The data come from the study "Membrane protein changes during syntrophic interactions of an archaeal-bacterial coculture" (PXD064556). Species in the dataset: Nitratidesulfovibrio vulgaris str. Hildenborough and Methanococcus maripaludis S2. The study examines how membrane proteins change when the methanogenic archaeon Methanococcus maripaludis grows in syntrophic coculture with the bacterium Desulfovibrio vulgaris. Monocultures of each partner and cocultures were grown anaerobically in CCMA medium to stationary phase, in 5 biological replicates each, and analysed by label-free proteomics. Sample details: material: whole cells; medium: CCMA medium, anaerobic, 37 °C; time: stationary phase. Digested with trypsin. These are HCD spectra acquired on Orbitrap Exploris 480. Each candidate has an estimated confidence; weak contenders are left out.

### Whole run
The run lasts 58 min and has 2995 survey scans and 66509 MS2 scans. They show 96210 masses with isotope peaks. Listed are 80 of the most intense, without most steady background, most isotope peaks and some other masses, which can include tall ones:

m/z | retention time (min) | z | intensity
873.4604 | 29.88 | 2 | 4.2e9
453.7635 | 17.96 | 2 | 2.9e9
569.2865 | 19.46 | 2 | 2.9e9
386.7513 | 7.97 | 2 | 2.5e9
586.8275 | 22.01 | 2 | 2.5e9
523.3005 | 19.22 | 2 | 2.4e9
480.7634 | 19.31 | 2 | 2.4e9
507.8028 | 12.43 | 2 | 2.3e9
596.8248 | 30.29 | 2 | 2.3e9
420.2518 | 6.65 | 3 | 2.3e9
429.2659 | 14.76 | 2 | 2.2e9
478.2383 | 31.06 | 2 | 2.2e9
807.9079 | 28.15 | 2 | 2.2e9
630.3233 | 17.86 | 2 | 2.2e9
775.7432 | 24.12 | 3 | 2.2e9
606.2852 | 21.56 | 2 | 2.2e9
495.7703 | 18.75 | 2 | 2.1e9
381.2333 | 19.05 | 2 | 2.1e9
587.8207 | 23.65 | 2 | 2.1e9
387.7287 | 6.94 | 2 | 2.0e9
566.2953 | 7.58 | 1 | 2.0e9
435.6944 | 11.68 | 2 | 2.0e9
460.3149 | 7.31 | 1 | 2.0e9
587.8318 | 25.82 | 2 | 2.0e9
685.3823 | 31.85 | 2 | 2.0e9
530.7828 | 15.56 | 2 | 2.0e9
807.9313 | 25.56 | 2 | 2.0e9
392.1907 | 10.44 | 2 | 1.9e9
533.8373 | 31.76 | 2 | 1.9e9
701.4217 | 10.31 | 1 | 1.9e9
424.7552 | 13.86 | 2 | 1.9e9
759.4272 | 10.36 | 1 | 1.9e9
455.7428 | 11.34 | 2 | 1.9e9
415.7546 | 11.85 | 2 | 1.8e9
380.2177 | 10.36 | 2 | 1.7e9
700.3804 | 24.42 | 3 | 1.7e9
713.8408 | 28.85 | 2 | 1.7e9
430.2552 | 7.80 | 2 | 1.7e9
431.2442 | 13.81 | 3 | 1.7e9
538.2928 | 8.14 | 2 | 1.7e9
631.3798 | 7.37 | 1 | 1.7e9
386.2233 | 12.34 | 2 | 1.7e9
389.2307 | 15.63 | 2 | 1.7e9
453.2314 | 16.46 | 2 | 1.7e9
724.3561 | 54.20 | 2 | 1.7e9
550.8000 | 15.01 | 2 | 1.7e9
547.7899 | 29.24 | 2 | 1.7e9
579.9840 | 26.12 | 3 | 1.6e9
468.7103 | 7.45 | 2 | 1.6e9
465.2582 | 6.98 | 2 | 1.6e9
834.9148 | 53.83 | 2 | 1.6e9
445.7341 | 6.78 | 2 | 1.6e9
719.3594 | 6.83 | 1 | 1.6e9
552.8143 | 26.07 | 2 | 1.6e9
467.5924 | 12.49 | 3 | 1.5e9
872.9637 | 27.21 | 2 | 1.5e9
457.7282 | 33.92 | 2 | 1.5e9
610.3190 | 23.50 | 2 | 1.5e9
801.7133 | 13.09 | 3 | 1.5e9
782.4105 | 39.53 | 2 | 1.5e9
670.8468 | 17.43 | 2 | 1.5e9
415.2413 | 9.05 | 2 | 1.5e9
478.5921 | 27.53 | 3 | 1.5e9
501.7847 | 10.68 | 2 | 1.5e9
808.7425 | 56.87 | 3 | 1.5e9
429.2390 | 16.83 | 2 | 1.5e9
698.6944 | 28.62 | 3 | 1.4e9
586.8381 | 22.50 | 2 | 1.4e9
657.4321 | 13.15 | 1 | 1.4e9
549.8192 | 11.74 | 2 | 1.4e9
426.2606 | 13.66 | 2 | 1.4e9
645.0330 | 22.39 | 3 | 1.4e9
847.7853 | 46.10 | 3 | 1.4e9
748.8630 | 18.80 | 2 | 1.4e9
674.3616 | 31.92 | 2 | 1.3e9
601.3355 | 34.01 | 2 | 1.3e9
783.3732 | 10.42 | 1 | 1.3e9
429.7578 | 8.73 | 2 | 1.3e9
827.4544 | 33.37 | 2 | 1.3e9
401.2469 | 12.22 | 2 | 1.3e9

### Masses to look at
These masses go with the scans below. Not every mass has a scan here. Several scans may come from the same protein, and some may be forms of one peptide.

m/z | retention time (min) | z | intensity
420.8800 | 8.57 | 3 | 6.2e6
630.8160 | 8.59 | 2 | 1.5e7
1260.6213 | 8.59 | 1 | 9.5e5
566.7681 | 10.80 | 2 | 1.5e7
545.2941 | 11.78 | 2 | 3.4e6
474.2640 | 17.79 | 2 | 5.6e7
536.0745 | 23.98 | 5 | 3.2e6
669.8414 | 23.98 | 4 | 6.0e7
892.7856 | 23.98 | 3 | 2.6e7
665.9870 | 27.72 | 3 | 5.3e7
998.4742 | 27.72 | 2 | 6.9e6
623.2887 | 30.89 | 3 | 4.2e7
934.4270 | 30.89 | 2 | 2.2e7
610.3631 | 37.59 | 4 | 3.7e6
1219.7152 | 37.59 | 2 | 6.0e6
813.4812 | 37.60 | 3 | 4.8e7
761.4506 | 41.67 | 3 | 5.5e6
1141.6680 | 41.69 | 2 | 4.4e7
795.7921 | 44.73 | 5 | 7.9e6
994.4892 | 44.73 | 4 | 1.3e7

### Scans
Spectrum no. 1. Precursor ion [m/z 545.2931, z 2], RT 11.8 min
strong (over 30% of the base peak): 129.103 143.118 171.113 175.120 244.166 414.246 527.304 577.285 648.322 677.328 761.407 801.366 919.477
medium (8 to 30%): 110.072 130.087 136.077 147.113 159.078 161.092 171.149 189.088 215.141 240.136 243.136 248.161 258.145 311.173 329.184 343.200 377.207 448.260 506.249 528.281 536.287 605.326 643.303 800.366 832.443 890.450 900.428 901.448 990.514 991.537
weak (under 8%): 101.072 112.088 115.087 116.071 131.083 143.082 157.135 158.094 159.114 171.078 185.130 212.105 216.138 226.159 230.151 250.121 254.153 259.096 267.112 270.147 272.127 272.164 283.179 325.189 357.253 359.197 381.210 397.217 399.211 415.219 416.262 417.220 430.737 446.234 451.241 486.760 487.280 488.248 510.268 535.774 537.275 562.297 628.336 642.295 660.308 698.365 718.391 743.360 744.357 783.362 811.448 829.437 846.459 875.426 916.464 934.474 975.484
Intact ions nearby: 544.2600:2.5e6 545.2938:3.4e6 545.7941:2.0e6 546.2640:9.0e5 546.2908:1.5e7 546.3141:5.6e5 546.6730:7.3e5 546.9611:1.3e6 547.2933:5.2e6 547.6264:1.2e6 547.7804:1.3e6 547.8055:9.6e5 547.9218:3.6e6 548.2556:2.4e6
Peak annotations: y1 (147.113) | y2 (248.161) | y3 (377.207) | y4 (506.249) | y5 (577.285) | y6 (648.322) | y7 (761.407) | y7²⁺ (381.210) | y8 (832.443) | y9 (919.477) | y10 (990.514) | b2 (171.113) | b3 (258.145) | b4 (329.184) | y1-H2O (129.103) | y1-NH3 (130.087) | y3-H2O (359.197) | y9-H2O²⁺ (451.241) | y10-H2O²⁺ (486.760) | b3-H2O (240.136) | b4-H2O (311.173) | a2 (143.118) | a3 (230.151) | prec-H2O²⁺ (536.287) | AA-CO internal (115.087) | AS-CO internal (131.083) | AA internal (143.082) | AI-CO internal (157.135) | AS internal (159.078) | AI internal (185.130) | EE internal (259.096) | AAE internal (272.127) | ASAI internal (343.200)
Peptide matches:
* VASAIAAEETK | 90%
From: Vitamin B12-dependent ribonucleotide reductase (DVU_3379, Q725P5, Nitratidesulfovibrio vulgaris)

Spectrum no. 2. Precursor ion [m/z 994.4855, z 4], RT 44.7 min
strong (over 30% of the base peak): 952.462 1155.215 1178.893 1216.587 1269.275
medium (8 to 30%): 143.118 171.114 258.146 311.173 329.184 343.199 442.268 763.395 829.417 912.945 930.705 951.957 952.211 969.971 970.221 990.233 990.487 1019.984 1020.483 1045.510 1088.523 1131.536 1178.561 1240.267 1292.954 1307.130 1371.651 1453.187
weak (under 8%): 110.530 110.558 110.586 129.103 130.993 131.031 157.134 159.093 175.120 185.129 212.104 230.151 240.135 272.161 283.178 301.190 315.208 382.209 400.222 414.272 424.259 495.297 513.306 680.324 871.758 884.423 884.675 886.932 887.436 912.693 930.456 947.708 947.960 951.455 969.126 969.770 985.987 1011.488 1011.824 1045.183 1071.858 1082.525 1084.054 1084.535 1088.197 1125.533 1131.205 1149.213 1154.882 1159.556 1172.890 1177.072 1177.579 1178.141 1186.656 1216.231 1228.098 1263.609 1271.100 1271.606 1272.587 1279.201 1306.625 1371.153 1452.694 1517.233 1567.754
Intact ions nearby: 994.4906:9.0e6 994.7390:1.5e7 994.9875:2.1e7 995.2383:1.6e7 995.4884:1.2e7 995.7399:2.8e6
Relative to scan 1, the neutral mass is about 2885.34 Da heavier. Recurring here: scan 1's b2, b3 and b4.
Peak annotations: y1 (175.120) | y6 (763.395) | y13²⁺ (829.417) | y14²⁺ (886.932) | y15²⁺ (951.455) | y16²⁺ (1019.984) | y16³⁺ (680.324) | y18²⁺ (1177.072) | y20²⁺ (1271.100) | y21²⁺ (1306.625) | y22²⁺ (1371.153) | y23²⁺ (1452.694) | y24³⁺ (1011.488) | y25³⁺ (1045.183) | y26³⁺ (1088.197) | y27³⁺ (1131.205) | y28³⁺ (1154.882) | y29³⁺ (1178.561) | y32⁴⁺ (951.957) | b2 (171.114) | b3 (258.146) | b4 (329.184) | b5 (442.268) | b6 (513.306) | b21²⁺ (1159.556) | b3-H2O (240.135) | b4-H2O (311.173) | b5-H2O (424.259) | b6-H2O (495.297) | a2 (143.118) | a3 (230.151) | a4 (301.190) | a5 (414.272) | prec-NH3⁴⁺ (990.233) | SAI internal (272.161) | ASAI internal (343.199) | immonium W (159.093) | y14²⁺ isotope (887.436) | y32⁴⁺ isotope (952.211) | y32⁴⁺ 2nd isotope (952.462) | prec-NH3⁴⁺ isotope (990.487) | y24³⁺ isotope (1011.824) | y16²⁺ isotope (1020.483) | y25³⁺ isotope (1045.510) | y18²⁺ isotope (1177.579) | y20²⁺ isotope (1271.606) | y21²⁺ isotope (1307.130) | y22²⁺ isotope (1371.651) | y23²⁺ isotope (1453.187)
Peptide matches:
* VASAIAAEETKYEASTWKHEDLAREFYDLMTGWR | 99%
From: Vitamin B12-dependent ribonucleotide reductase (DVU_3379, Q725P5, Nitratidesulfovibrio vulgaris)

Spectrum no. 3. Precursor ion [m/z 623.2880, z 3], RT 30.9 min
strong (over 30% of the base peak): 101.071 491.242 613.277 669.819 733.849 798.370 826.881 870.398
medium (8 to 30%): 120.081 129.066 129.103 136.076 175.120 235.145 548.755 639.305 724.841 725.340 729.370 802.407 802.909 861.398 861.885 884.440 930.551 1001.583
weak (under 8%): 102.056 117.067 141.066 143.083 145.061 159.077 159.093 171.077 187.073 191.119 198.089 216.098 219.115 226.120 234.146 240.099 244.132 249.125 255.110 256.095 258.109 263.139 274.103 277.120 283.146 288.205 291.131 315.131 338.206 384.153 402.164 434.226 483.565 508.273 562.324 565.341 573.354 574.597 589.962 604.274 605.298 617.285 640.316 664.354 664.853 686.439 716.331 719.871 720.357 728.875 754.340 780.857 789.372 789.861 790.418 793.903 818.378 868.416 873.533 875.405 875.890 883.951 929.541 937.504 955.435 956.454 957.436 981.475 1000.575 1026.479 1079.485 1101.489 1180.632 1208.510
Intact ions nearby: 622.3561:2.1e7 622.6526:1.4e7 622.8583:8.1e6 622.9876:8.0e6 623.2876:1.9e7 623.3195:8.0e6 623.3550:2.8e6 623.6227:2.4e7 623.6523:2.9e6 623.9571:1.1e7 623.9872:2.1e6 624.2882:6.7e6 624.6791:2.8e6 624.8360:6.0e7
Peak annotations: y1 (175.120) | y3 (508.273) | y4 (639.305) | y5 (754.340) | y7 (981.475) | y7²⁺ (491.242) | y8²⁺ (548.755) | y9²⁺ (613.277) | y10²⁺ (669.819) | y11²⁺ (733.849) | y12²⁺ (798.370) | y13²⁺ (826.881) | y14²⁺ (870.398) | b2 (129.066) | b3 (216.098) | b5 (402.164) | y8-NH3 (1079.485) | y9-NH3 (1208.510) | y9-H2O²⁺ (604.274) | y11-H2O²⁺ (724.841) | y11-NH3²⁺ (725.340) | y12-H2O²⁺ (789.372) | y12-NH3²⁺ (789.861) | y14-H2O²⁺ (861.398) | y14-NH3²⁺ (861.885) | b3-H2O (198.089) | b4-H2O (255.110) | b5-H2O (384.153) | a2 (101.071) | prec-H2O³⁺ (617.285) | SG-CO internal (117.067) | AS-H2O internal (141.066) | SG internal (145.061) | AS internal (159.077) | GE internal (187.073) | EQ-H2O internal (240.099) | SGE-H2O internal (256.095) | EQ internal (258.109) | SGE internal (274.103) | GEQ internal (315.131) | immonium E (102.056) | immonium F (120.081) | immonium W (159.093)
Peptide matches:
* GASGEQLEDARDMFWR | 99%
From: Vitamin B12-dependent ribonucleotide reductase (DVU_3379, Q725P5, Nitratidesulfovibrio vulgaris)
Apparently also in the isolation window: VYFEFDKFDLKAESK, charge 3, m/z 622.65; its peaks: y2 (234.146) | b2 (263.139) | y4 (434.226) | y5 (562.324) | y8 (937.504) | y10 (1180.632)

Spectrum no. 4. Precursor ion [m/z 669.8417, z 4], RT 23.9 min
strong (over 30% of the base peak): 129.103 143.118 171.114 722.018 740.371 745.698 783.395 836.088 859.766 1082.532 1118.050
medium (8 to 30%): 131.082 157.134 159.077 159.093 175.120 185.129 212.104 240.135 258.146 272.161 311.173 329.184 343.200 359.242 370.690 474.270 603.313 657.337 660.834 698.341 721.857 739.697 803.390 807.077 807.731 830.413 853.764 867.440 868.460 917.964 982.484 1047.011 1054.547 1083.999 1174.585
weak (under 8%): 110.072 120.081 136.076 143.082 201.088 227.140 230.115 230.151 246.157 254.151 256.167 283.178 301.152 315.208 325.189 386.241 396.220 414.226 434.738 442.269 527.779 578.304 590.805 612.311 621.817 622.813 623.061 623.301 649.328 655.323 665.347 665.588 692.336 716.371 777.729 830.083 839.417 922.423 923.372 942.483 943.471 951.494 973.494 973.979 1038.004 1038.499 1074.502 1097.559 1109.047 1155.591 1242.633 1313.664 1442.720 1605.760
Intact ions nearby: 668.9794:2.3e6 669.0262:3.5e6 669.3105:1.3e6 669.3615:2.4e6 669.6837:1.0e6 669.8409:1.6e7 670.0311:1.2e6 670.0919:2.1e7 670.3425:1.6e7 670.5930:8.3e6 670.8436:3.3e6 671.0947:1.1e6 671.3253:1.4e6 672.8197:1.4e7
Compared with scan 2, the neutral mass is about 1298.58 Da lighter. The peaks in common include scan 2's b2, b3, b4, b5 and y1. Shifted by that mass, divided by the ion's charge: that scan's y16²⁺ to 370.690 (y6²⁺ here), y18²⁺ to 527.779 (y8²⁺ here), y20²⁺ to 621.817 (y10²⁺ here), y21²⁺ to 657.337 (y11²⁺ here), y22²⁺ to 721.857 (y12²⁺ here).
Peak annotations: y1 (175.120) | y2 (246.157) | y3 (359.242) | y4 (474.270) | y5 (603.313) | y6 (740.371) | y6²⁺ (370.690) | y7 (868.460) | y7²⁺ (434.738) | y8 (1054.547) | y8²⁺ (527.779) | y9 (1155.591) | y9²⁺ (578.304) | y10 (1242.633) | y10²⁺ (621.817) | y11 (1313.664) | y11²⁺ (657.337) | y12 (1442.720) | y12²⁺ (721.857) | y13 (1605.760) | y13²⁺ (803.390) | y14²⁺ (867.440) | y15²⁺ (917.964) | y15³⁺ (612.311) | y16²⁺ (982.484) | y16³⁺ (655.323) | y17²⁺ (1047.011) | y17³⁺ (698.341) | y18²⁺ (1082.532) | y18³⁺ (722.018) | y19²⁺ (1118.050) | y19³⁺ (745.698) | y20²⁺ (1174.585) | y20³⁺ (783.395) | y21³⁺ (807.077) | y22³⁺ (836.088) | y23³⁺ (859.766) | b2 (171.114) | b3 (258.146) | b4 (329.184) | b5 (442.269) | b10 (943.471) | y16-NH3²⁺ (973.979) | y17-H2O²⁺ (1038.004) | y17-NH3²⁺ (1038.499) | y19-H2O²⁺ (1109.047) | b3-H2O (240.135) | b4-H2O (311.173) | a2 (143.118) | a3 (230.151) | prec-NH3⁴⁺ (665.588) | AS-CO internal (131.082) | AA internal (143.082) | AI-CO internal (157.134) | AS internal (159.077) | AI internal (185.129) | AE internal (201.088) | ASA-H2O internal (212.104) | ASA internal (230.115) | SAI-H2O internal (254.151) | AIA internal (256.167) | SAI internal (272.161) | ASAI internal (343.200) | immonium H (110.072) | immonium Y (136.076) | immonium W (159.093)
Peptide matches:
* VASAIAAEETKYEASTWKHEDLAR | 99%
From: Vitamin B12-dependent ribonucleotide reductase (DVU_3379, Q725P5, Nitratidesulfovibrio vulgaris)

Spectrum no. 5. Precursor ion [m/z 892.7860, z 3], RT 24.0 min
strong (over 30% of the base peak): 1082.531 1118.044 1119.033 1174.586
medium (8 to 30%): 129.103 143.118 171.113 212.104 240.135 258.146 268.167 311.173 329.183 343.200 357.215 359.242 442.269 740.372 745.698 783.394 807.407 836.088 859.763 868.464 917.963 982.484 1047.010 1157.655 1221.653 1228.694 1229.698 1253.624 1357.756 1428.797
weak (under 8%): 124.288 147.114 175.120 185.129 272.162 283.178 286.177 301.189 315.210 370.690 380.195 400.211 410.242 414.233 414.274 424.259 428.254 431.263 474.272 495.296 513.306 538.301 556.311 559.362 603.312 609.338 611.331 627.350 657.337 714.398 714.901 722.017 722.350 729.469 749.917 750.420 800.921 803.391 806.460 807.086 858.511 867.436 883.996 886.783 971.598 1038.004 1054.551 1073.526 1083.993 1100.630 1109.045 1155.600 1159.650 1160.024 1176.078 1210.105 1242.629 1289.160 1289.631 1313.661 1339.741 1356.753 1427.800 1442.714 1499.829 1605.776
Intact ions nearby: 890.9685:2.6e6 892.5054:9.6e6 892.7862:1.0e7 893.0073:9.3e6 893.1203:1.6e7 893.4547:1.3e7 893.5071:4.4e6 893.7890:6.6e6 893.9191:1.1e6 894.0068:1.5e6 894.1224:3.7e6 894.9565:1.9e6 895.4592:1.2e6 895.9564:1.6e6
The same neutral mass as scan 4, at another charge and at about the same time. The peaks in common include scan 4's y15²⁺, y16²⁺, y17²⁺, y18²⁺, y19²⁺, y20²⁺, y22³⁺ and y23³⁺.
Peak annotations: y1 (175.120) | y3 (359.242) | y4 (474.272) | y5 (603.312) | y6 (740.372) | y6²⁺ (370.690) | y7 (868.464) | y8 (1054.551) | y9 (1155.600) | y10 (1242.629) | y11 (1313.661) | y11²⁺ (657.337) | y12 (1442.714) | y13 (1605.776) | y13²⁺ (803.391) | y14²⁺ (867.436) | y15²⁺ (917.963) | y16²⁺ (982.484) | y17²⁺ (1047.010) | y18²⁺ (1082.531) | y19²⁺ (1118.044) | y20²⁺ (1174.586) | y21²⁺ (1210.105) | y22²⁺ (1253.624) | y22³⁺ (836.088) | y23³⁺ (859.763) | b2 (171.113) | b3 (258.146) | b4 (329.183) | b5 (442.269) | b6 (513.306) | y17-H2O²⁺ (1038.004) | y18-H2O²⁺ (1073.526) | y19-H2O²⁺ (1109.045) | b3-H2O (240.135) | b4-H2O (311.173) | b5-H2O (424.259) | b6-H2O (495.296) | a2 (143.118) | a4 (301.189) | a5 (414.274) | prec-H2O³⁺ (886.783) | AI internal (185.129) | SAI internal (272.162) | ASAI internal (343.200)
Peptide matches:
* VASAIAAEETKYEASTWKHEDLAR | 99%
From: Vitamin B12-dependent ribonucleotide reductase (DVU_3379, Q725P5, Nitratidesulfovibrio vulgaris)
Apparently also in the isolation window: ATIAAQAGEIEGLKGQVK, charge 2, m/z 892.51; its peaks: y1 (147.114) | b3 (286.177) | b4 (357.215) | b5 (428.254) | y4 (431.263) | b6 (556.311) | y5 (559.362) | b7 (627.350) | y7 (729.469) | y8 (858.511) | y9 (971.598) | y10 (1100.630) | y11 (1157.655) | y12 (1228.694) | y13 (1356.753) | y14 (1427.800)

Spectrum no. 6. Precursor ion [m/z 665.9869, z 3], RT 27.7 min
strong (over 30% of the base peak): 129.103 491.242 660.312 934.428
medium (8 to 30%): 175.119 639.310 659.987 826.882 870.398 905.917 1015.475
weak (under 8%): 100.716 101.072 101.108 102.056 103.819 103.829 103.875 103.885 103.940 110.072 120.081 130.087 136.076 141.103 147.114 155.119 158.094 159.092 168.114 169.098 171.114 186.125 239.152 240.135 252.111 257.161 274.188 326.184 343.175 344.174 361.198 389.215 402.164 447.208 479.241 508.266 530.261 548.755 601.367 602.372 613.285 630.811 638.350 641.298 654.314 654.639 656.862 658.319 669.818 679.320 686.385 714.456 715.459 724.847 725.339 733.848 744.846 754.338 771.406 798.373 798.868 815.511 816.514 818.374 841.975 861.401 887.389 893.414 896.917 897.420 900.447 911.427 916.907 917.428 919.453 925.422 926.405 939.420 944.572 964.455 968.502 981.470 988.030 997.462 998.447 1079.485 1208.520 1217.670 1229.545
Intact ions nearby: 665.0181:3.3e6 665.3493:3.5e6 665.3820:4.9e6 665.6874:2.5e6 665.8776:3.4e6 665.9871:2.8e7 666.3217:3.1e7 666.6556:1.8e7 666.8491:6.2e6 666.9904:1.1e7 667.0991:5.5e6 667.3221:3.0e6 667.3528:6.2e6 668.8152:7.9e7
Against scan 3, this peptide measures about 128.10 Da heavier. Shared peaks include that scan's y7²⁺, y8²⁺, y9²⁺, y10²⁺, y11²⁺, y12²⁺, y13²⁺ and y14²⁺. Moved by the same mass: scan 3's b2 to 257.161 (b3 here), b5 to 530.261 (b6 here).
Peak annotations: y1 (175.119) | y2 (361.198) | y3 (508.266) | y4 (639.310) | y5 (754.338) | y7 (981.470) | y7²⁺ (491.242) | y8²⁺ (548.755) | y9²⁺ (613.285) | y10²⁺ (669.818) | y11²⁺ (733.848) | y12²⁺ (798.373) | y13²⁺ (826.882) | y14²⁺ (870.398) | y15²⁺ (905.917) | y16²⁺ (934.428) | b2 (186.125) | b3 (257.161) | b6 (530.261) | b7 (658.319) | b8 (771.406) | b9 (900.447) | b10 (1015.475) | b13²⁺ (679.320) | b14²⁺ (744.846) | b15²⁺ (818.374) | b16²⁺ (911.427) | y1-NH3 (158.094) | y2-NH3 (344.174) | y6-NH3 (893.414) | y6-NH3²⁺ (447.208) | y7-NH3 (964.455) | y8-NH3 (1079.485) | y9-NH3 (1208.520) | y11-H2O²⁺ (724.847) | y11-NH3²⁺ (725.339) | y14-H2O²⁺ (861.401) | y15-H2O²⁺ (896.917) | y16-H2O²⁺ (925.422) | b2-H2O (168.114) | b2-NH3 (169.098) | b3-H2O (239.152) | b3-NH3 (240.135) | b4-H2O (326.184) | b7-NH3 (641.298) | b10-H2O (997.462) | b10-NH3 (998.447) | a1 (101.108) | prec-H2O³⁺ (659.987) | prec-NH3³⁺ (660.312) | DAR internal (343.175) | SGEQ internal (402.164) | immonium Q (101.072) | immonium E (102.056) | immonium F (120.081) | immonium W (159.092) | y12²⁺ isotope (798.868) | y15-H2O²⁺ isotope (897.420)
Peptide matches:
* KGASGEQLEDARDMFWR | 99%
From: Vitamin B12-dependent ribonucleotide reductase (DVU_3379, Q725P5, Nitratidesulfovibrio vulgaris)

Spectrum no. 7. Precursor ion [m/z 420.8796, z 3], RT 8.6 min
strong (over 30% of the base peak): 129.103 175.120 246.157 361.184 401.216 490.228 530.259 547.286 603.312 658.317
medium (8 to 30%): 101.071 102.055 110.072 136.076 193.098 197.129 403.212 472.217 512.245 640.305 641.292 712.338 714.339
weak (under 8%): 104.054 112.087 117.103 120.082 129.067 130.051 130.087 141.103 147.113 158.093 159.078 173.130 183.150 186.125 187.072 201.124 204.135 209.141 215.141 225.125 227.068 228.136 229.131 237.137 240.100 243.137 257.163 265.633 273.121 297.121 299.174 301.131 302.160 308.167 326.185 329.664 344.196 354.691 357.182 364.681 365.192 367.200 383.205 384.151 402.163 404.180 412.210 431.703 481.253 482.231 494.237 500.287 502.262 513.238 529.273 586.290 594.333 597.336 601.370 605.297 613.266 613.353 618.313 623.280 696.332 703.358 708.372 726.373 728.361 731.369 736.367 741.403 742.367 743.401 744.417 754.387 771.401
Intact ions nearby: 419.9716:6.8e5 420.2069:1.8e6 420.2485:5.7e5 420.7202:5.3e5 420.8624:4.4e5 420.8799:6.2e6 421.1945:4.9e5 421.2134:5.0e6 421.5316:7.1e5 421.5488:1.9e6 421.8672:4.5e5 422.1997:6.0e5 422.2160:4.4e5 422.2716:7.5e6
Relative to scan 6, this peptide measures about 735.32 Da lighter. Shared peaks include that scan's b2, b3, b6, b7, b8 and y1. Moved by the same mass, divided by the ion's charge: scan 6's y10²⁺ to 302.160 (y5²⁺ here).
Peak annotations: y1 (175.120) | y2 (246.157) | y3 (361.184) | y4 (490.228) | y5 (603.312) | y5²⁺ (302.160) | y6 (731.369) | b2 (186.125) | b3 (257.163) | b4 (344.196) | b5 (401.216) | b6 (530.259) | b6²⁺ (265.633) | b7 (658.317) | b7²⁺ (329.664) | b8 (771.401) | y1-NH3 (158.093) | y2-NH3 (229.131) | y4-H2O (472.217) | y5-NH3 (586.290) | y6-NH3 (714.339) | y6-H2O²⁺ (357.182) | b4-H2O (326.185) | b5-H2O (383.205) | b6-H2O (512.245) | b7-H2O (640.305) | b7-NH3 (641.292) | a6 (502.262) | GA internal (129.067) | AS internal (159.078) | GE internal (187.072) | LE-CO internal (215.141) | LE-H2O internal (225.125) | LE internal (243.137) | GASG internal (273.121) | SGEQ internal (402.163) | immonium Q (101.071) | immonium E (102.055) | immonium R-NH3 (112.087)
Peptide matches:
* KGASGEQLEDAR | 99%
From: Vitamin B12-dependent ribonucleotide reductase (DVU_3379, Q725P5, Nitratidesulfovibrio vulgaris)

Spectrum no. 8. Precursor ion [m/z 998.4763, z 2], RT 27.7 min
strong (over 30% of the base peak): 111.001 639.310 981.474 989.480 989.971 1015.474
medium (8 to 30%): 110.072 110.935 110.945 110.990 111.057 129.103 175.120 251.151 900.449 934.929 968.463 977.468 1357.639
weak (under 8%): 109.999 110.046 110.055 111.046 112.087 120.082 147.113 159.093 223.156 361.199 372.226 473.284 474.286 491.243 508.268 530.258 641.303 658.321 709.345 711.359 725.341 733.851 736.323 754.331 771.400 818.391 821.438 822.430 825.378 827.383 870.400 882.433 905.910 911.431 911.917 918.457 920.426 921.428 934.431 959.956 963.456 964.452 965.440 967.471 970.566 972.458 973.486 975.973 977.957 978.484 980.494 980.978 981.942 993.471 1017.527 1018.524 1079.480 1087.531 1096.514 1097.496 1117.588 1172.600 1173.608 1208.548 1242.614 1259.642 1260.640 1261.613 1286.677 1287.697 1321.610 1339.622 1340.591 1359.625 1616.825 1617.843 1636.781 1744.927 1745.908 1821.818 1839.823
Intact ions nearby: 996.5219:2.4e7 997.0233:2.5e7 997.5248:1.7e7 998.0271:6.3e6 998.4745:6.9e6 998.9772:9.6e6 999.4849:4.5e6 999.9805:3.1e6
Same neutral mass as scan 6, in a different charge state and at about the same time. The peaks in common include scan 6's y3, y4, y5, y7, y11²⁺, y14²⁺, y15²⁺ and y16²⁺.
Peak annotations: y1 (175.120) | y2 (361.199) | y3 (508.268) | y4 (639.310) | y5 (754.331) | y7 (981.474) | y8 (1096.514) | y11²⁺ (733.851) | y14²⁺ (870.400) | y15²⁺ (905.910) | y16²⁺ (934.431) | b6 (530.258) | b7 (658.321) | b8 (771.400) | b9 (900.449) | b10 (1015.474) | b12 (1242.614) | b13 (1357.639) | b15²⁺ (818.391) | b16 (1821.818) | b16²⁺ (911.431) | y3-NH3 (491.243) | y5-H2O (736.323) | y7-H2O (963.456) | y7-NH3 (964.452) | y8-NH3 (1079.480) | y10-NH3 (1321.610) | y11-NH3²⁺ (725.341) | b9-H2O (882.433) | b13-H2O (1339.622) | b13-NH3 (1340.591) | prec-H2O²⁺ (989.480) | prec-NH3²⁺ (989.971) | immonium R-NH3 (112.087) | immonium F (120.082) | immonium W (159.093) | y16²⁺ isotope (934.929)
Peptide matches:
* KGASGEQLEDARDMFWR | 99%
From: Vitamin B12-dependent ribonucleotide reductase (DVU_3379, Q725P5, Nitratidesulfovibrio vulgaris)

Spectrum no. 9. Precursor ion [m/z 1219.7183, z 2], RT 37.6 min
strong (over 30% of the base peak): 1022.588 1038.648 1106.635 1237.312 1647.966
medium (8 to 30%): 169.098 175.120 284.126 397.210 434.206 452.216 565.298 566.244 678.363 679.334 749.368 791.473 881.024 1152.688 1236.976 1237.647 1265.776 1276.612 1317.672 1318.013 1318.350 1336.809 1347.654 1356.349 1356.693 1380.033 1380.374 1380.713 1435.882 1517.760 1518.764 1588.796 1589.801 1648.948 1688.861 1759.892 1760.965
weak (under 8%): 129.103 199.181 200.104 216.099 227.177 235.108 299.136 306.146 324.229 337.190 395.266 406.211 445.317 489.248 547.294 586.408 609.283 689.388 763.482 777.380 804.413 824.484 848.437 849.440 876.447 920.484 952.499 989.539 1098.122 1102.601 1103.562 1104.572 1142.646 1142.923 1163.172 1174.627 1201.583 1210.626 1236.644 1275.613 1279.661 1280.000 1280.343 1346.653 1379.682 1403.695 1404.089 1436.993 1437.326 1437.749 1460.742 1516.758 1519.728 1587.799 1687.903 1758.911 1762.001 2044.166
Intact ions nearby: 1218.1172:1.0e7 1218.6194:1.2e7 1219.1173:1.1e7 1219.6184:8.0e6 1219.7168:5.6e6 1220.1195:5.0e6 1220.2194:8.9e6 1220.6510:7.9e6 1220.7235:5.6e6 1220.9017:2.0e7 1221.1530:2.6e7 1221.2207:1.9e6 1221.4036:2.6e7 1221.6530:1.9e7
Peak annotations: y1 (175.120) | y5 (586.408) | y10 (1038.648) | y11 (1152.688) | y12 (1265.776) | y13 (1336.809) | y14 (1435.882) | y16 (1647.966) | y16²⁺ (824.484) | y17²⁺ (881.024) | y20 (2044.166) | y20²⁺ (1022.588) | y22²⁺ (1106.635) | y23²⁺ (1163.172) | b2 (227.177) | b3 (324.229) | b4 (395.266) | b8 (791.473) | y22-NH3²⁺ (1098.122) | a2 (199.181) | PAD internal (284.126) | PAPA internal (337.190) | PADL internal (397.210) | PAPAD internal (452.216) | PAPADL internal (565.298)
Peptide matches:
* LLPAPADLPDVALNPNAAVVLAKR | 99%
From: Vitamin B12-dependent ribonucleotide reductase (DVU_3379, Q725P5, Nitratidesulfovibrio vulgaris)

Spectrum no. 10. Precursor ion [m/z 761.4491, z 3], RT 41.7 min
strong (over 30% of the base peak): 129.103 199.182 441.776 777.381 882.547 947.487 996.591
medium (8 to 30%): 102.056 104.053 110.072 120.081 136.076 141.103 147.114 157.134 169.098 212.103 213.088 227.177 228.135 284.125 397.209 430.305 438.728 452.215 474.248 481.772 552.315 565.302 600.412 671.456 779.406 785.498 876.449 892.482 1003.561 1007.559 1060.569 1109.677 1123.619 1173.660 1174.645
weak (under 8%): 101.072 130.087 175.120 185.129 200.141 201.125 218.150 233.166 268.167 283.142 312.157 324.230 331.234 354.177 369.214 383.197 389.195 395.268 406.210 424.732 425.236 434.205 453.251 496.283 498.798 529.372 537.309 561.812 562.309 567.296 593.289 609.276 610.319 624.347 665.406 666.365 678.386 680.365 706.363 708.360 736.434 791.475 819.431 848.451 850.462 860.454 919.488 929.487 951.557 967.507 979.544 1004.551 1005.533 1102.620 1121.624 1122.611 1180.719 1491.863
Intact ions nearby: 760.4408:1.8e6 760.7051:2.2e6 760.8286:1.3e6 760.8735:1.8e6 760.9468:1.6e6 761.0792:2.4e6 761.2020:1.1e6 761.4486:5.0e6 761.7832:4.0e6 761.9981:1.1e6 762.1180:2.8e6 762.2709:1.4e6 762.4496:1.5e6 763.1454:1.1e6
Relative to scan 9, this peptide measures about 156.10 Da lighter. Shared peaks include scan 9's b2, b3, b4 and b8. Moved by the same mass: that scan's y5 to 430.305 (y4 here), y10 to 882.547 (y9 here), y11 to 996.591 (y10 here), y12 to 1109.677 (y11 here), y13 to 1180.719 (y12 here).
Peak annotations: y1 (147.114) | y2 (218.150) | y3 (331.234) | y4 (430.305) | y5 (529.372) | y6 (600.412) | y7 (671.456) | y8 (785.498) | y9 (882.547) | y9²⁺ (441.776) | y10 (996.591) | y10²⁺ (498.798) | y11 (1109.677) | y12 (1180.719) | y15 (1491.863) | b2 (227.177) | b3 (324.230) | b4 (395.268) | b7 (678.386) | b8 (791.475) | b10 (1003.561) | b11 (1102.620) | b12 (1173.660) | y1-H2O (129.103) | y1-NH3 (130.087) | y2-H2O (200.141) | y2-NH3 (201.125) | a2 (199.182) | PNA internal (283.142) | PAD internal (284.125) | PDV internal (312.157) | PNAA internal (354.177) | PDVA internal (383.197) | PADL internal (397.209) | PAPAD internal (452.215) | PNAAV internal (453.251) | PDVAL internal (496.283) | PNAAVV internal (552.315) | PAPADL internal (565.302)
Peptide matches:
* LLPAPADLPDVALNPNAAVVLAK | 99%
From: Vitamin B12-dependent ribonucleotide reductase (DVU_3379, Q725P5, Nitratidesulfovibrio vulgaris)

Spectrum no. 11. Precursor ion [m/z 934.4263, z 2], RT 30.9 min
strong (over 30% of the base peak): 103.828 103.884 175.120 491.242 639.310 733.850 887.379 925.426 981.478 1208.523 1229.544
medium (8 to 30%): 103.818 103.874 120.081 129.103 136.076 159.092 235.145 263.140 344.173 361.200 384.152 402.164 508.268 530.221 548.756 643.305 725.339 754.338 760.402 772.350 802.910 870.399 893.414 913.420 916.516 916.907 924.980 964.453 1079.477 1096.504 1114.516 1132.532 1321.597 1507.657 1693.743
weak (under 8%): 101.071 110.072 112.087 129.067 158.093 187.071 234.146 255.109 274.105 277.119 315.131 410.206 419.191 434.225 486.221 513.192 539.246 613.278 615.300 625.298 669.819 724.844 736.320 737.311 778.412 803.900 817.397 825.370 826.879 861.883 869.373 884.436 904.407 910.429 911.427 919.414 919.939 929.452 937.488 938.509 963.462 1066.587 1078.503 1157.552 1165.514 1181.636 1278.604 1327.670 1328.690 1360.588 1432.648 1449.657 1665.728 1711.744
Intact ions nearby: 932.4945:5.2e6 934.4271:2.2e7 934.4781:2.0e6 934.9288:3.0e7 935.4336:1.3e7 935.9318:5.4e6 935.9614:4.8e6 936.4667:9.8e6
Same neutral mass as scan 3, at another charge and at about the same time. The peaks in common include scan 3's y5, y7, y8²⁺, y9²⁺, y10²⁺, y11²⁺, y13²⁺ and y14²⁺.
Peak annotations: y1 (175.120) | y2 (361.200) | y3 (508.268) | y4 (639.310) | y5 (754.338) | y7 (981.478) | y8 (1096.504) | y8²⁺ (548.756) | y9²⁺ (613.278) | y10²⁺ (669.819) | y11²⁺ (733.850) | y13²⁺ (826.879) | y14²⁺ (870.399) | b2 (129.067) | b5 (402.164) | b6 (530.221) | b7 (643.305) | b8 (772.350) | b9 (887.379) | b11 (1114.516) | b12 (1229.544) | b13 (1360.588) | b14 (1507.657) | b15 (1693.743) | y1-NH3 (158.093) | y2-NH3 (344.173) | y3-NH3 (491.242) | y5-H2O (736.320) | y5-NH3 (737.311) | y6-NH3 (893.414) | y7-H2O (963.462) | y7-NH3 (964.453) | y8-H2O (1078.503) | y8-NH3 (1079.477) | y9-NH3 (1208.523) | y10-NH3 (1321.597) | y11-NH3 (1449.657) | y11-H2O²⁺ (724.844) | y11-NH3²⁺ (725.339) | y14-NH3²⁺ (861.883) | b4-H2O (255.109) | b5-H2O (384.152) | b6-NH3 (513.192) | b7-H2O (625.298) | b9-H2O (869.373) | a2 (101.071) | prec-H2O²⁺ (925.426) | GE internal (187.071) | SGE internal (274.105) | GEQ internal (315.131) | QLED internal (486.221) | immonium R-NH3 (112.087) | immonium F (120.081) | immonium W (159.092)
Peptide matches:
* GASGEQLEDARDMFWR | 99%
From: Vitamin B12-dependent ribonucleotide reductase (DVU_3379, Q725P5, Nitratidesulfovibrio vulgaris)

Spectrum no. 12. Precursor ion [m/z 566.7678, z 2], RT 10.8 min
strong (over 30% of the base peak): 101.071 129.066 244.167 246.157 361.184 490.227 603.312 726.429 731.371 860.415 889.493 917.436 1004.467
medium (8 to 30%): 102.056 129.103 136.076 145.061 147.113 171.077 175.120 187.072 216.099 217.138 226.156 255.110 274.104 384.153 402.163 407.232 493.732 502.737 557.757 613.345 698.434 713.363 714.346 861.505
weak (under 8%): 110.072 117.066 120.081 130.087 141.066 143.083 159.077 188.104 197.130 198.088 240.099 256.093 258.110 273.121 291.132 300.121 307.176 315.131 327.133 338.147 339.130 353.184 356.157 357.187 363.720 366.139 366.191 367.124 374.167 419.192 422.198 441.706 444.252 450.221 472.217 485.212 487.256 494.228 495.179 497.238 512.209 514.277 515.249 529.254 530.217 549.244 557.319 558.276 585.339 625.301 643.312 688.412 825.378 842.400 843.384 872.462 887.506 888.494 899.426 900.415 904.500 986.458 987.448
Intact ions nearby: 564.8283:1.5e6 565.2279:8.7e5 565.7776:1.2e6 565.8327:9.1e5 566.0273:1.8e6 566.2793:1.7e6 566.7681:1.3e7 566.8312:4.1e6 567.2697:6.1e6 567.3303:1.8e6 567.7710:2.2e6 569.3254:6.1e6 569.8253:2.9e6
Relative to scan 7, this peptide measures about 128.10 Da lighter. The peaks in common include that scan's y1, y2, y3, y4, y5 and y6. Shifted by that mass: scan 7's b3 to 129.066 (b2 here), b4 to 216.099 (b3 here), b5 to 273.121 (b4 here), b6 to 402.163 (b5 here), b7 to 530.217 (b6 here).
Peak annotations: y1 (175.120) | y2 (246.157) | y3 (361.184) | y4 (490.227) | y5 (603.312) | y6 (731.371) | y6²⁺ (366.191) | y7 (860.415) | y8 (917.436) | y9 (1004.467) | y9²⁺ (502.737) | b2 (129.066) | b3 (216.099) | b4 (273.121) | b5 (402.163) | b6 (530.217) | b7 (643.312) | y4-H2O (472.217) | y6-H2O (713.363) | y6-NH3 (714.346) | y6-H2O²⁺ (357.187) | y7-H2O (842.400) | y7-NH3 (843.384) | y7-NH3²⁺ (422.198) | y8-H2O (899.426) | y8-NH3 (900.415) | y8-H2O²⁺ (450.221) | y9-H2O (986.458) | y9-NH3 (987.448) | y9-H2O²⁺ (493.732) | y9-NH3²⁺ (494.228) | y10-H2O²⁺ (529.254) | b3-H2O (198.088) | b4-H2O (255.110) | b5-H2O (384.153) | b6-H2O (512.209) | b7-H2O (625.301) | a2 (101.071) | a3 (188.104) | a5 (374.167) | prec-H2O²⁺ (557.757) | SG-CO internal (117.066) | AS-H2O internal (141.066) | SG internal (145.061) | AS internal (159.077) | GE internal (187.072) | EQ-H2O internal (240.099) | SGE-H2O internal (256.093) | EQ internal (258.110) | SGE internal (274.104) | GEQ internal (315.131) | immonium E (102.056)
Peptide matches:
* GASGEQLEDAR | 99%
From: Vitamin B12-dependent ribonucleotide reductase (DVU_3379, Q725P5, Nitratidesulfovibrio vulgaris)

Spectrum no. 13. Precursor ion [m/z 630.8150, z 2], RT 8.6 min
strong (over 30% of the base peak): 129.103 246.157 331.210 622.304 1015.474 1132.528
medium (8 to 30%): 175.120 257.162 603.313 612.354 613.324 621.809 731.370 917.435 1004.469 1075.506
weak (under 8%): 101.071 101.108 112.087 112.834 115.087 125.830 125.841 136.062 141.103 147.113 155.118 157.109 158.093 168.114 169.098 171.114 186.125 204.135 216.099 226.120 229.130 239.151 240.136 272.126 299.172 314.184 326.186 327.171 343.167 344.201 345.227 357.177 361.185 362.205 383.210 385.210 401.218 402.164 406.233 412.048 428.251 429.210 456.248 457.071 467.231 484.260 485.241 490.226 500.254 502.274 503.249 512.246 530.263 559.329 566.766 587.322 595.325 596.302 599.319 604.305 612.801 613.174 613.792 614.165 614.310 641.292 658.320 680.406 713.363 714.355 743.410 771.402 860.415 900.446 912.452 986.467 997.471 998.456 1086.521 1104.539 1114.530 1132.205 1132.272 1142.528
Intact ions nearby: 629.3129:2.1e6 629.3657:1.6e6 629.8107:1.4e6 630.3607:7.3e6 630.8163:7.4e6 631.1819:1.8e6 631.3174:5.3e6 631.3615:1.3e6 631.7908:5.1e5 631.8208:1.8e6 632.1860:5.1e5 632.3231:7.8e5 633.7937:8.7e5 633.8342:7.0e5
Same neutral mass as scan 7, at another charge and at about the same time. Recurring here: that scan's b7, b8, y1, y2, y3, y4, y5 and y6.
Peak annotations: y1 (175.120) | y2 (246.157) | y3 (361.185) | y4 (490.226) | y5 (603.313) | y6 (731.370) | y7 (860.415) | y8 (917.435) | y9 (1004.469) | y10 (1075.506) | y11 (1132.528) | y11²⁺ (566.766) | b2 (186.125) | b3 (257.162) | b5 (401.218) | b6 (530.263) | b7 (658.320) | b8 (771.402) | b9 (900.446) | b10 (1015.474) | y1-H2O (157.109) | y1-NH3 (158.093) | y2-NH3 (229.130) | y6-H2O (713.363) | y9-H2O (986.467) | b2-H2O (168.114) | b2-NH3 (169.098) | b3-H2O (239.151) | b3-NH3 (240.136) | b4-H2O (326.186) | b4-NH3 (327.171) | b6-H2O (512.246) | b7-NH3 (641.292) | b10-H2O (997.471) | b10-NH3 (998.456) | a1 (101.108) | a8 (743.410) | prec-H2O²⁺ (621.809) | prec-NH3²⁺ (622.304) | GAS internal (216.099) | SGEQ internal (402.164) | immonium Q (101.071) | immonium R-NH3 (112.087)
Peptide matches:
* KGASGEQLEDAR | 99%
From: Vitamin B12-dependent ribonucleotide reductase (DVU_3379, Q725P5, Nitratidesulfovibrio vulgaris)

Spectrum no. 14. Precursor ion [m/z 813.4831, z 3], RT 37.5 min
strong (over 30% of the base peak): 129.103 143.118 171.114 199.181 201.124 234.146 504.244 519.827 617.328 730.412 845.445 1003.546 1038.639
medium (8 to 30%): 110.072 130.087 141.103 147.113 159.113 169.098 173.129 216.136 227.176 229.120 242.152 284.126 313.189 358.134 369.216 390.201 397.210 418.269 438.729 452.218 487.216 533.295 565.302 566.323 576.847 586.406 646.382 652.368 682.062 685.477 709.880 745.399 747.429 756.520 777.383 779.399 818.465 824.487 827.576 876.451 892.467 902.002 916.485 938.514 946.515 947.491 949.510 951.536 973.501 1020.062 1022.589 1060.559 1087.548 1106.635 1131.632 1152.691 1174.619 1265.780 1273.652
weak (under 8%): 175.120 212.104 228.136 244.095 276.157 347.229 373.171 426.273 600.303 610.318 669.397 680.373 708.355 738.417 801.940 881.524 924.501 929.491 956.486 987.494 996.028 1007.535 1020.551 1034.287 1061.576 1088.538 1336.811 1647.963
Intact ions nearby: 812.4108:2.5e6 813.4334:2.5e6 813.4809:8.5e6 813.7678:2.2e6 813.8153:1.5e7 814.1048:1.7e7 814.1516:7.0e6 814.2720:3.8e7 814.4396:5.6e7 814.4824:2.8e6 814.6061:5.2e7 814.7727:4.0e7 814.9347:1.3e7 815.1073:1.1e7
Same neutral mass as scan 9, at another charge and at about the same time. Recurring here: that scan's y10, y11, y12, y13, y16, y16²⁺, y20²⁺ and y22²⁺.
Peak annotations: y1 (175.120) | y5 (586.406) | y6 (685.477) | y7 (756.520) | y10 (1038.639) | y10²⁺ (519.827) | y11 (1152.691) | y11²⁺ (576.847) | y12 (1265.780) | y13 (1336.811) | y16 (1647.963) | y16²⁺ (824.487) | y20²⁺ (1022.589) | y22²⁺ (1106.635) | b2 (227.176) | b10 (1003.546) | a2 (199.181)
Peptide matches:
* LLPAPADLPDVALNPNAAVVLAKR | 99%
From: Vitamin B12-dependent ribonucleotide reductase (DVU_3379, Q725P5, Nitratidesulfovibrio vulgaris)

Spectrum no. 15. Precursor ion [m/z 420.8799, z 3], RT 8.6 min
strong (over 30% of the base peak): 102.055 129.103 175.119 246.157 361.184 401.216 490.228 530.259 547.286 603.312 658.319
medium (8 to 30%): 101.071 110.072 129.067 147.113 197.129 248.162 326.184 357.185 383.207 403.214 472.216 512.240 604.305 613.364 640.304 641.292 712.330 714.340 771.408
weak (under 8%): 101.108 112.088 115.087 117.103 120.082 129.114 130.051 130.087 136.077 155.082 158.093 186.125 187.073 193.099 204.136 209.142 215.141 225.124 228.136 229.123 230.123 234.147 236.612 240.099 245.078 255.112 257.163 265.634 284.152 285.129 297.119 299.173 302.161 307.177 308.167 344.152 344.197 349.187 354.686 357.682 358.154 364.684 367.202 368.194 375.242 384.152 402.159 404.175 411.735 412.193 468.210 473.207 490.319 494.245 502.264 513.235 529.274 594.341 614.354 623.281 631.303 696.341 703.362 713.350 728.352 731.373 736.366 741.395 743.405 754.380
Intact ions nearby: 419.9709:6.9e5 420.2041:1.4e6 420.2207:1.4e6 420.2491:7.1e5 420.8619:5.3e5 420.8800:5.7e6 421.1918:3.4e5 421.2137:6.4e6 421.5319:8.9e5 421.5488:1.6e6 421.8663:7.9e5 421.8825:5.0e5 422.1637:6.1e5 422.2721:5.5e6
Same precursor as scan 7 and at about the same time. Shared peaks include that scan's b8, y1, y2, y3, y4, y5, y5²⁺ and y6.
Peak annotations: y1 (175.119) | y2 (246.157) | y3 (361.184) | y4 (490.228) | y5 (603.312) | y5²⁺ (302.161) | y6 (731.373) | b2 (186.125) | b3 (257.163) | b4 (344.197) | b5 (401.216) | b6 (530.259) | b6²⁺ (265.634) | b7 (658.319) | b8 (771.408) | y1-NH3 (158.093) | y4-H2O (472.216) | y4-H2O²⁺ (236.612) | y6-NH3 (714.340) | y6-H2O²⁺ (357.185) | b4-H2O (326.184) | b5-H2O (383.207) | b6-NH3 (513.235) | b7-H2O (640.304) | b7-NH3 (641.292) | b8-NH3 (754.380) | a1 (101.108) | a6 (502.264) | a8 (743.405) | GA internal (129.067) | GE internal (187.073) | ED internal (245.078) | immonium Q (101.071) | immonium E (102.055) | immonium R-NH3 (112.088) | immonium R (129.114)
Peptide matches:
* KGASGEQLEDAR | 99%
From: Vitamin B12-dependent ribonucleotide reductase (DVU_3379, Q725P5, Nitratidesulfovibrio vulgaris)

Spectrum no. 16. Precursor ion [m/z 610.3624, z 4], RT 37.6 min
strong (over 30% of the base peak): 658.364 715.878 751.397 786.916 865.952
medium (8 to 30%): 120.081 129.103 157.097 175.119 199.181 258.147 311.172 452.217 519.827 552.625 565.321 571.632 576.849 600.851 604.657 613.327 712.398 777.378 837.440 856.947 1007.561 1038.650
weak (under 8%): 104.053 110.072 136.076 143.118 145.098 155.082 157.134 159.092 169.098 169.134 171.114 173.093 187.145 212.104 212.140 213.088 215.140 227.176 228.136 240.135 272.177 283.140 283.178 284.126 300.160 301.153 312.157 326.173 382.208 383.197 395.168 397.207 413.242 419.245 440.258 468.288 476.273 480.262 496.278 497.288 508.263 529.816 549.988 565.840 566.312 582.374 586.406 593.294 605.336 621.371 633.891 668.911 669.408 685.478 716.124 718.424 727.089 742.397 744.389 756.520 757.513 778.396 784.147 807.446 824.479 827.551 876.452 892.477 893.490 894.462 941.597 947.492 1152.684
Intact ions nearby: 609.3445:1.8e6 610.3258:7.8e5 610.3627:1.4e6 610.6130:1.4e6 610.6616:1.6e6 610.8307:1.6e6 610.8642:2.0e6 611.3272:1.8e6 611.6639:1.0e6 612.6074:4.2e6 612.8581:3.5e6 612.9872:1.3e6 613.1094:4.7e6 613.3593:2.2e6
The same neutral mass as scan 9, at another charge and at about the same time. Shared peaks include that scan's b2, y1, y5, y10, y11 and y16²⁺.
Peak annotations: y1 (175.119) | y5 (586.406) | y6 (685.478) | y7 (756.520) | y8 (827.551) | y9 (941.597) | y10 (1038.650) | y10²⁺ (519.827) | y11 (1152.684) | y11²⁺ (576.849) | y13²⁺ (668.911) | y16²⁺ (824.479) | y16³⁺ (549.988) | b2 (227.176) | a2 (199.181) | y13²⁺ isotope (669.408)
Peptide matches:
* LLPAPADLPDVALNPNAAVVLAKR | 90%
From: Vitamin B12-dependent ribonucleotide reductase (DVU_3379, Q725P5, Nitratidesulfovibrio vulgaris)

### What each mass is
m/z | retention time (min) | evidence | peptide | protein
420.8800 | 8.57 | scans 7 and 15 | KGASGEQLEDAR | Vitamin B12-dependent ribonucleotide reductase (Q725P5)
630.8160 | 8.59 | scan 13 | KGASGEQLEDAR | Vitamin B12-dependent ribonucleotide reductase (Q725P5)
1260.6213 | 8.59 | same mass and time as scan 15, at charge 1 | KGASGEQLEDAR | Vitamin B12-dependent ribonucleotide reductase (Q725P5)
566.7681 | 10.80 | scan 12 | GASGEQLEDAR | Vitamin B12-dependent ribonucleotide reductase (Q725P5)
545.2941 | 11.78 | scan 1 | VASAIAAEETK | Vitamin B12-dependent ribonucleotide reductase (Q725P5)
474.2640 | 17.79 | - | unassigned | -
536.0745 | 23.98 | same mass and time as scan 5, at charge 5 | VASAIAAEETKYEASTWKHEDLAR | Vitamin B12-dependent ribonucleotide reductase (Q725P5)
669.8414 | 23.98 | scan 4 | VASAIAAEETKYEASTWKHEDLAR | Vitamin B12-dependent ribonucleotide reductase (Q725P5)
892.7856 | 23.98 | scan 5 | VASAIAAEETKYEASTWKHEDLAR | Vitamin B12-dependent ribonucleotide reductase (Q725P5)
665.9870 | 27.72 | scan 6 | KGASGEQLEDARDMFWR | Vitamin B12-dependent ribonucleotide reductase (Q725P5)
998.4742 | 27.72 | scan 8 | KGASGEQLEDARDMFWR | Vitamin B12-dependent ribonucleotide reductase (Q725P5)
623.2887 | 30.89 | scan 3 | GASGEQLEDARDMFWR | Vitamin B12-dependent ribonucleotide reductase (Q725P5)
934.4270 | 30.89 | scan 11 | GASGEQLEDARDMFWR | Vitamin B12-dependent ribonucleotide reductase (Q725P5)
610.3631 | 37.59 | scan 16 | LLPAPADLPDVALNPNAAVVLAKR | Vitamin B12-dependent ribonucleotide reductase (Q725P5)
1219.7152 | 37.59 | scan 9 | LLPAPADLPDVALNPNAAVVLAKR | Vitamin B12-dependent ribonucleotide reductase (Q725P5)
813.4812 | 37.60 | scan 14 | LLPAPADLPDVALNPNAAVVLAKR | Vitamin B12-dependent ribonucleotide reductase (Q725P5)
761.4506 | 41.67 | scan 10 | LLPAPADLPDVALNPNAAVVLAK | Vitamin B12-dependent ribonucleotide reductase (Q725P5)
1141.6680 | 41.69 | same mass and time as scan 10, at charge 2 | LLPAPADLPDVALNPNAAVVLAK | Vitamin B12-dependent ribonucleotide reductase (Q725P5)
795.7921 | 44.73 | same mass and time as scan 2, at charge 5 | VASAIAAEETKYEASTWKHEDLAREFYDLMTGWR | Vitamin B12-dependent ribonucleotide reductase (Q725P5)
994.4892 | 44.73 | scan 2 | VASAIAAEETKYEASTWKHEDLAREFYDLMTGWR | Vitamin B12-dependent ribonucleotide reductase (Q725P5)

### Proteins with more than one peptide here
- Scans 1, 2, 3, 4, 5, 6, 7, 8, 9, 10, 11, 12, 13, 14, 15 and 16: 9 peptides of Vitamin B12-dependent ribonucleotide reductase (DVU_3379, Q725P5, Nitratidesulfovibrio vulgaris). These scans cover residues 28-51 and 55-105 of its 777 residues.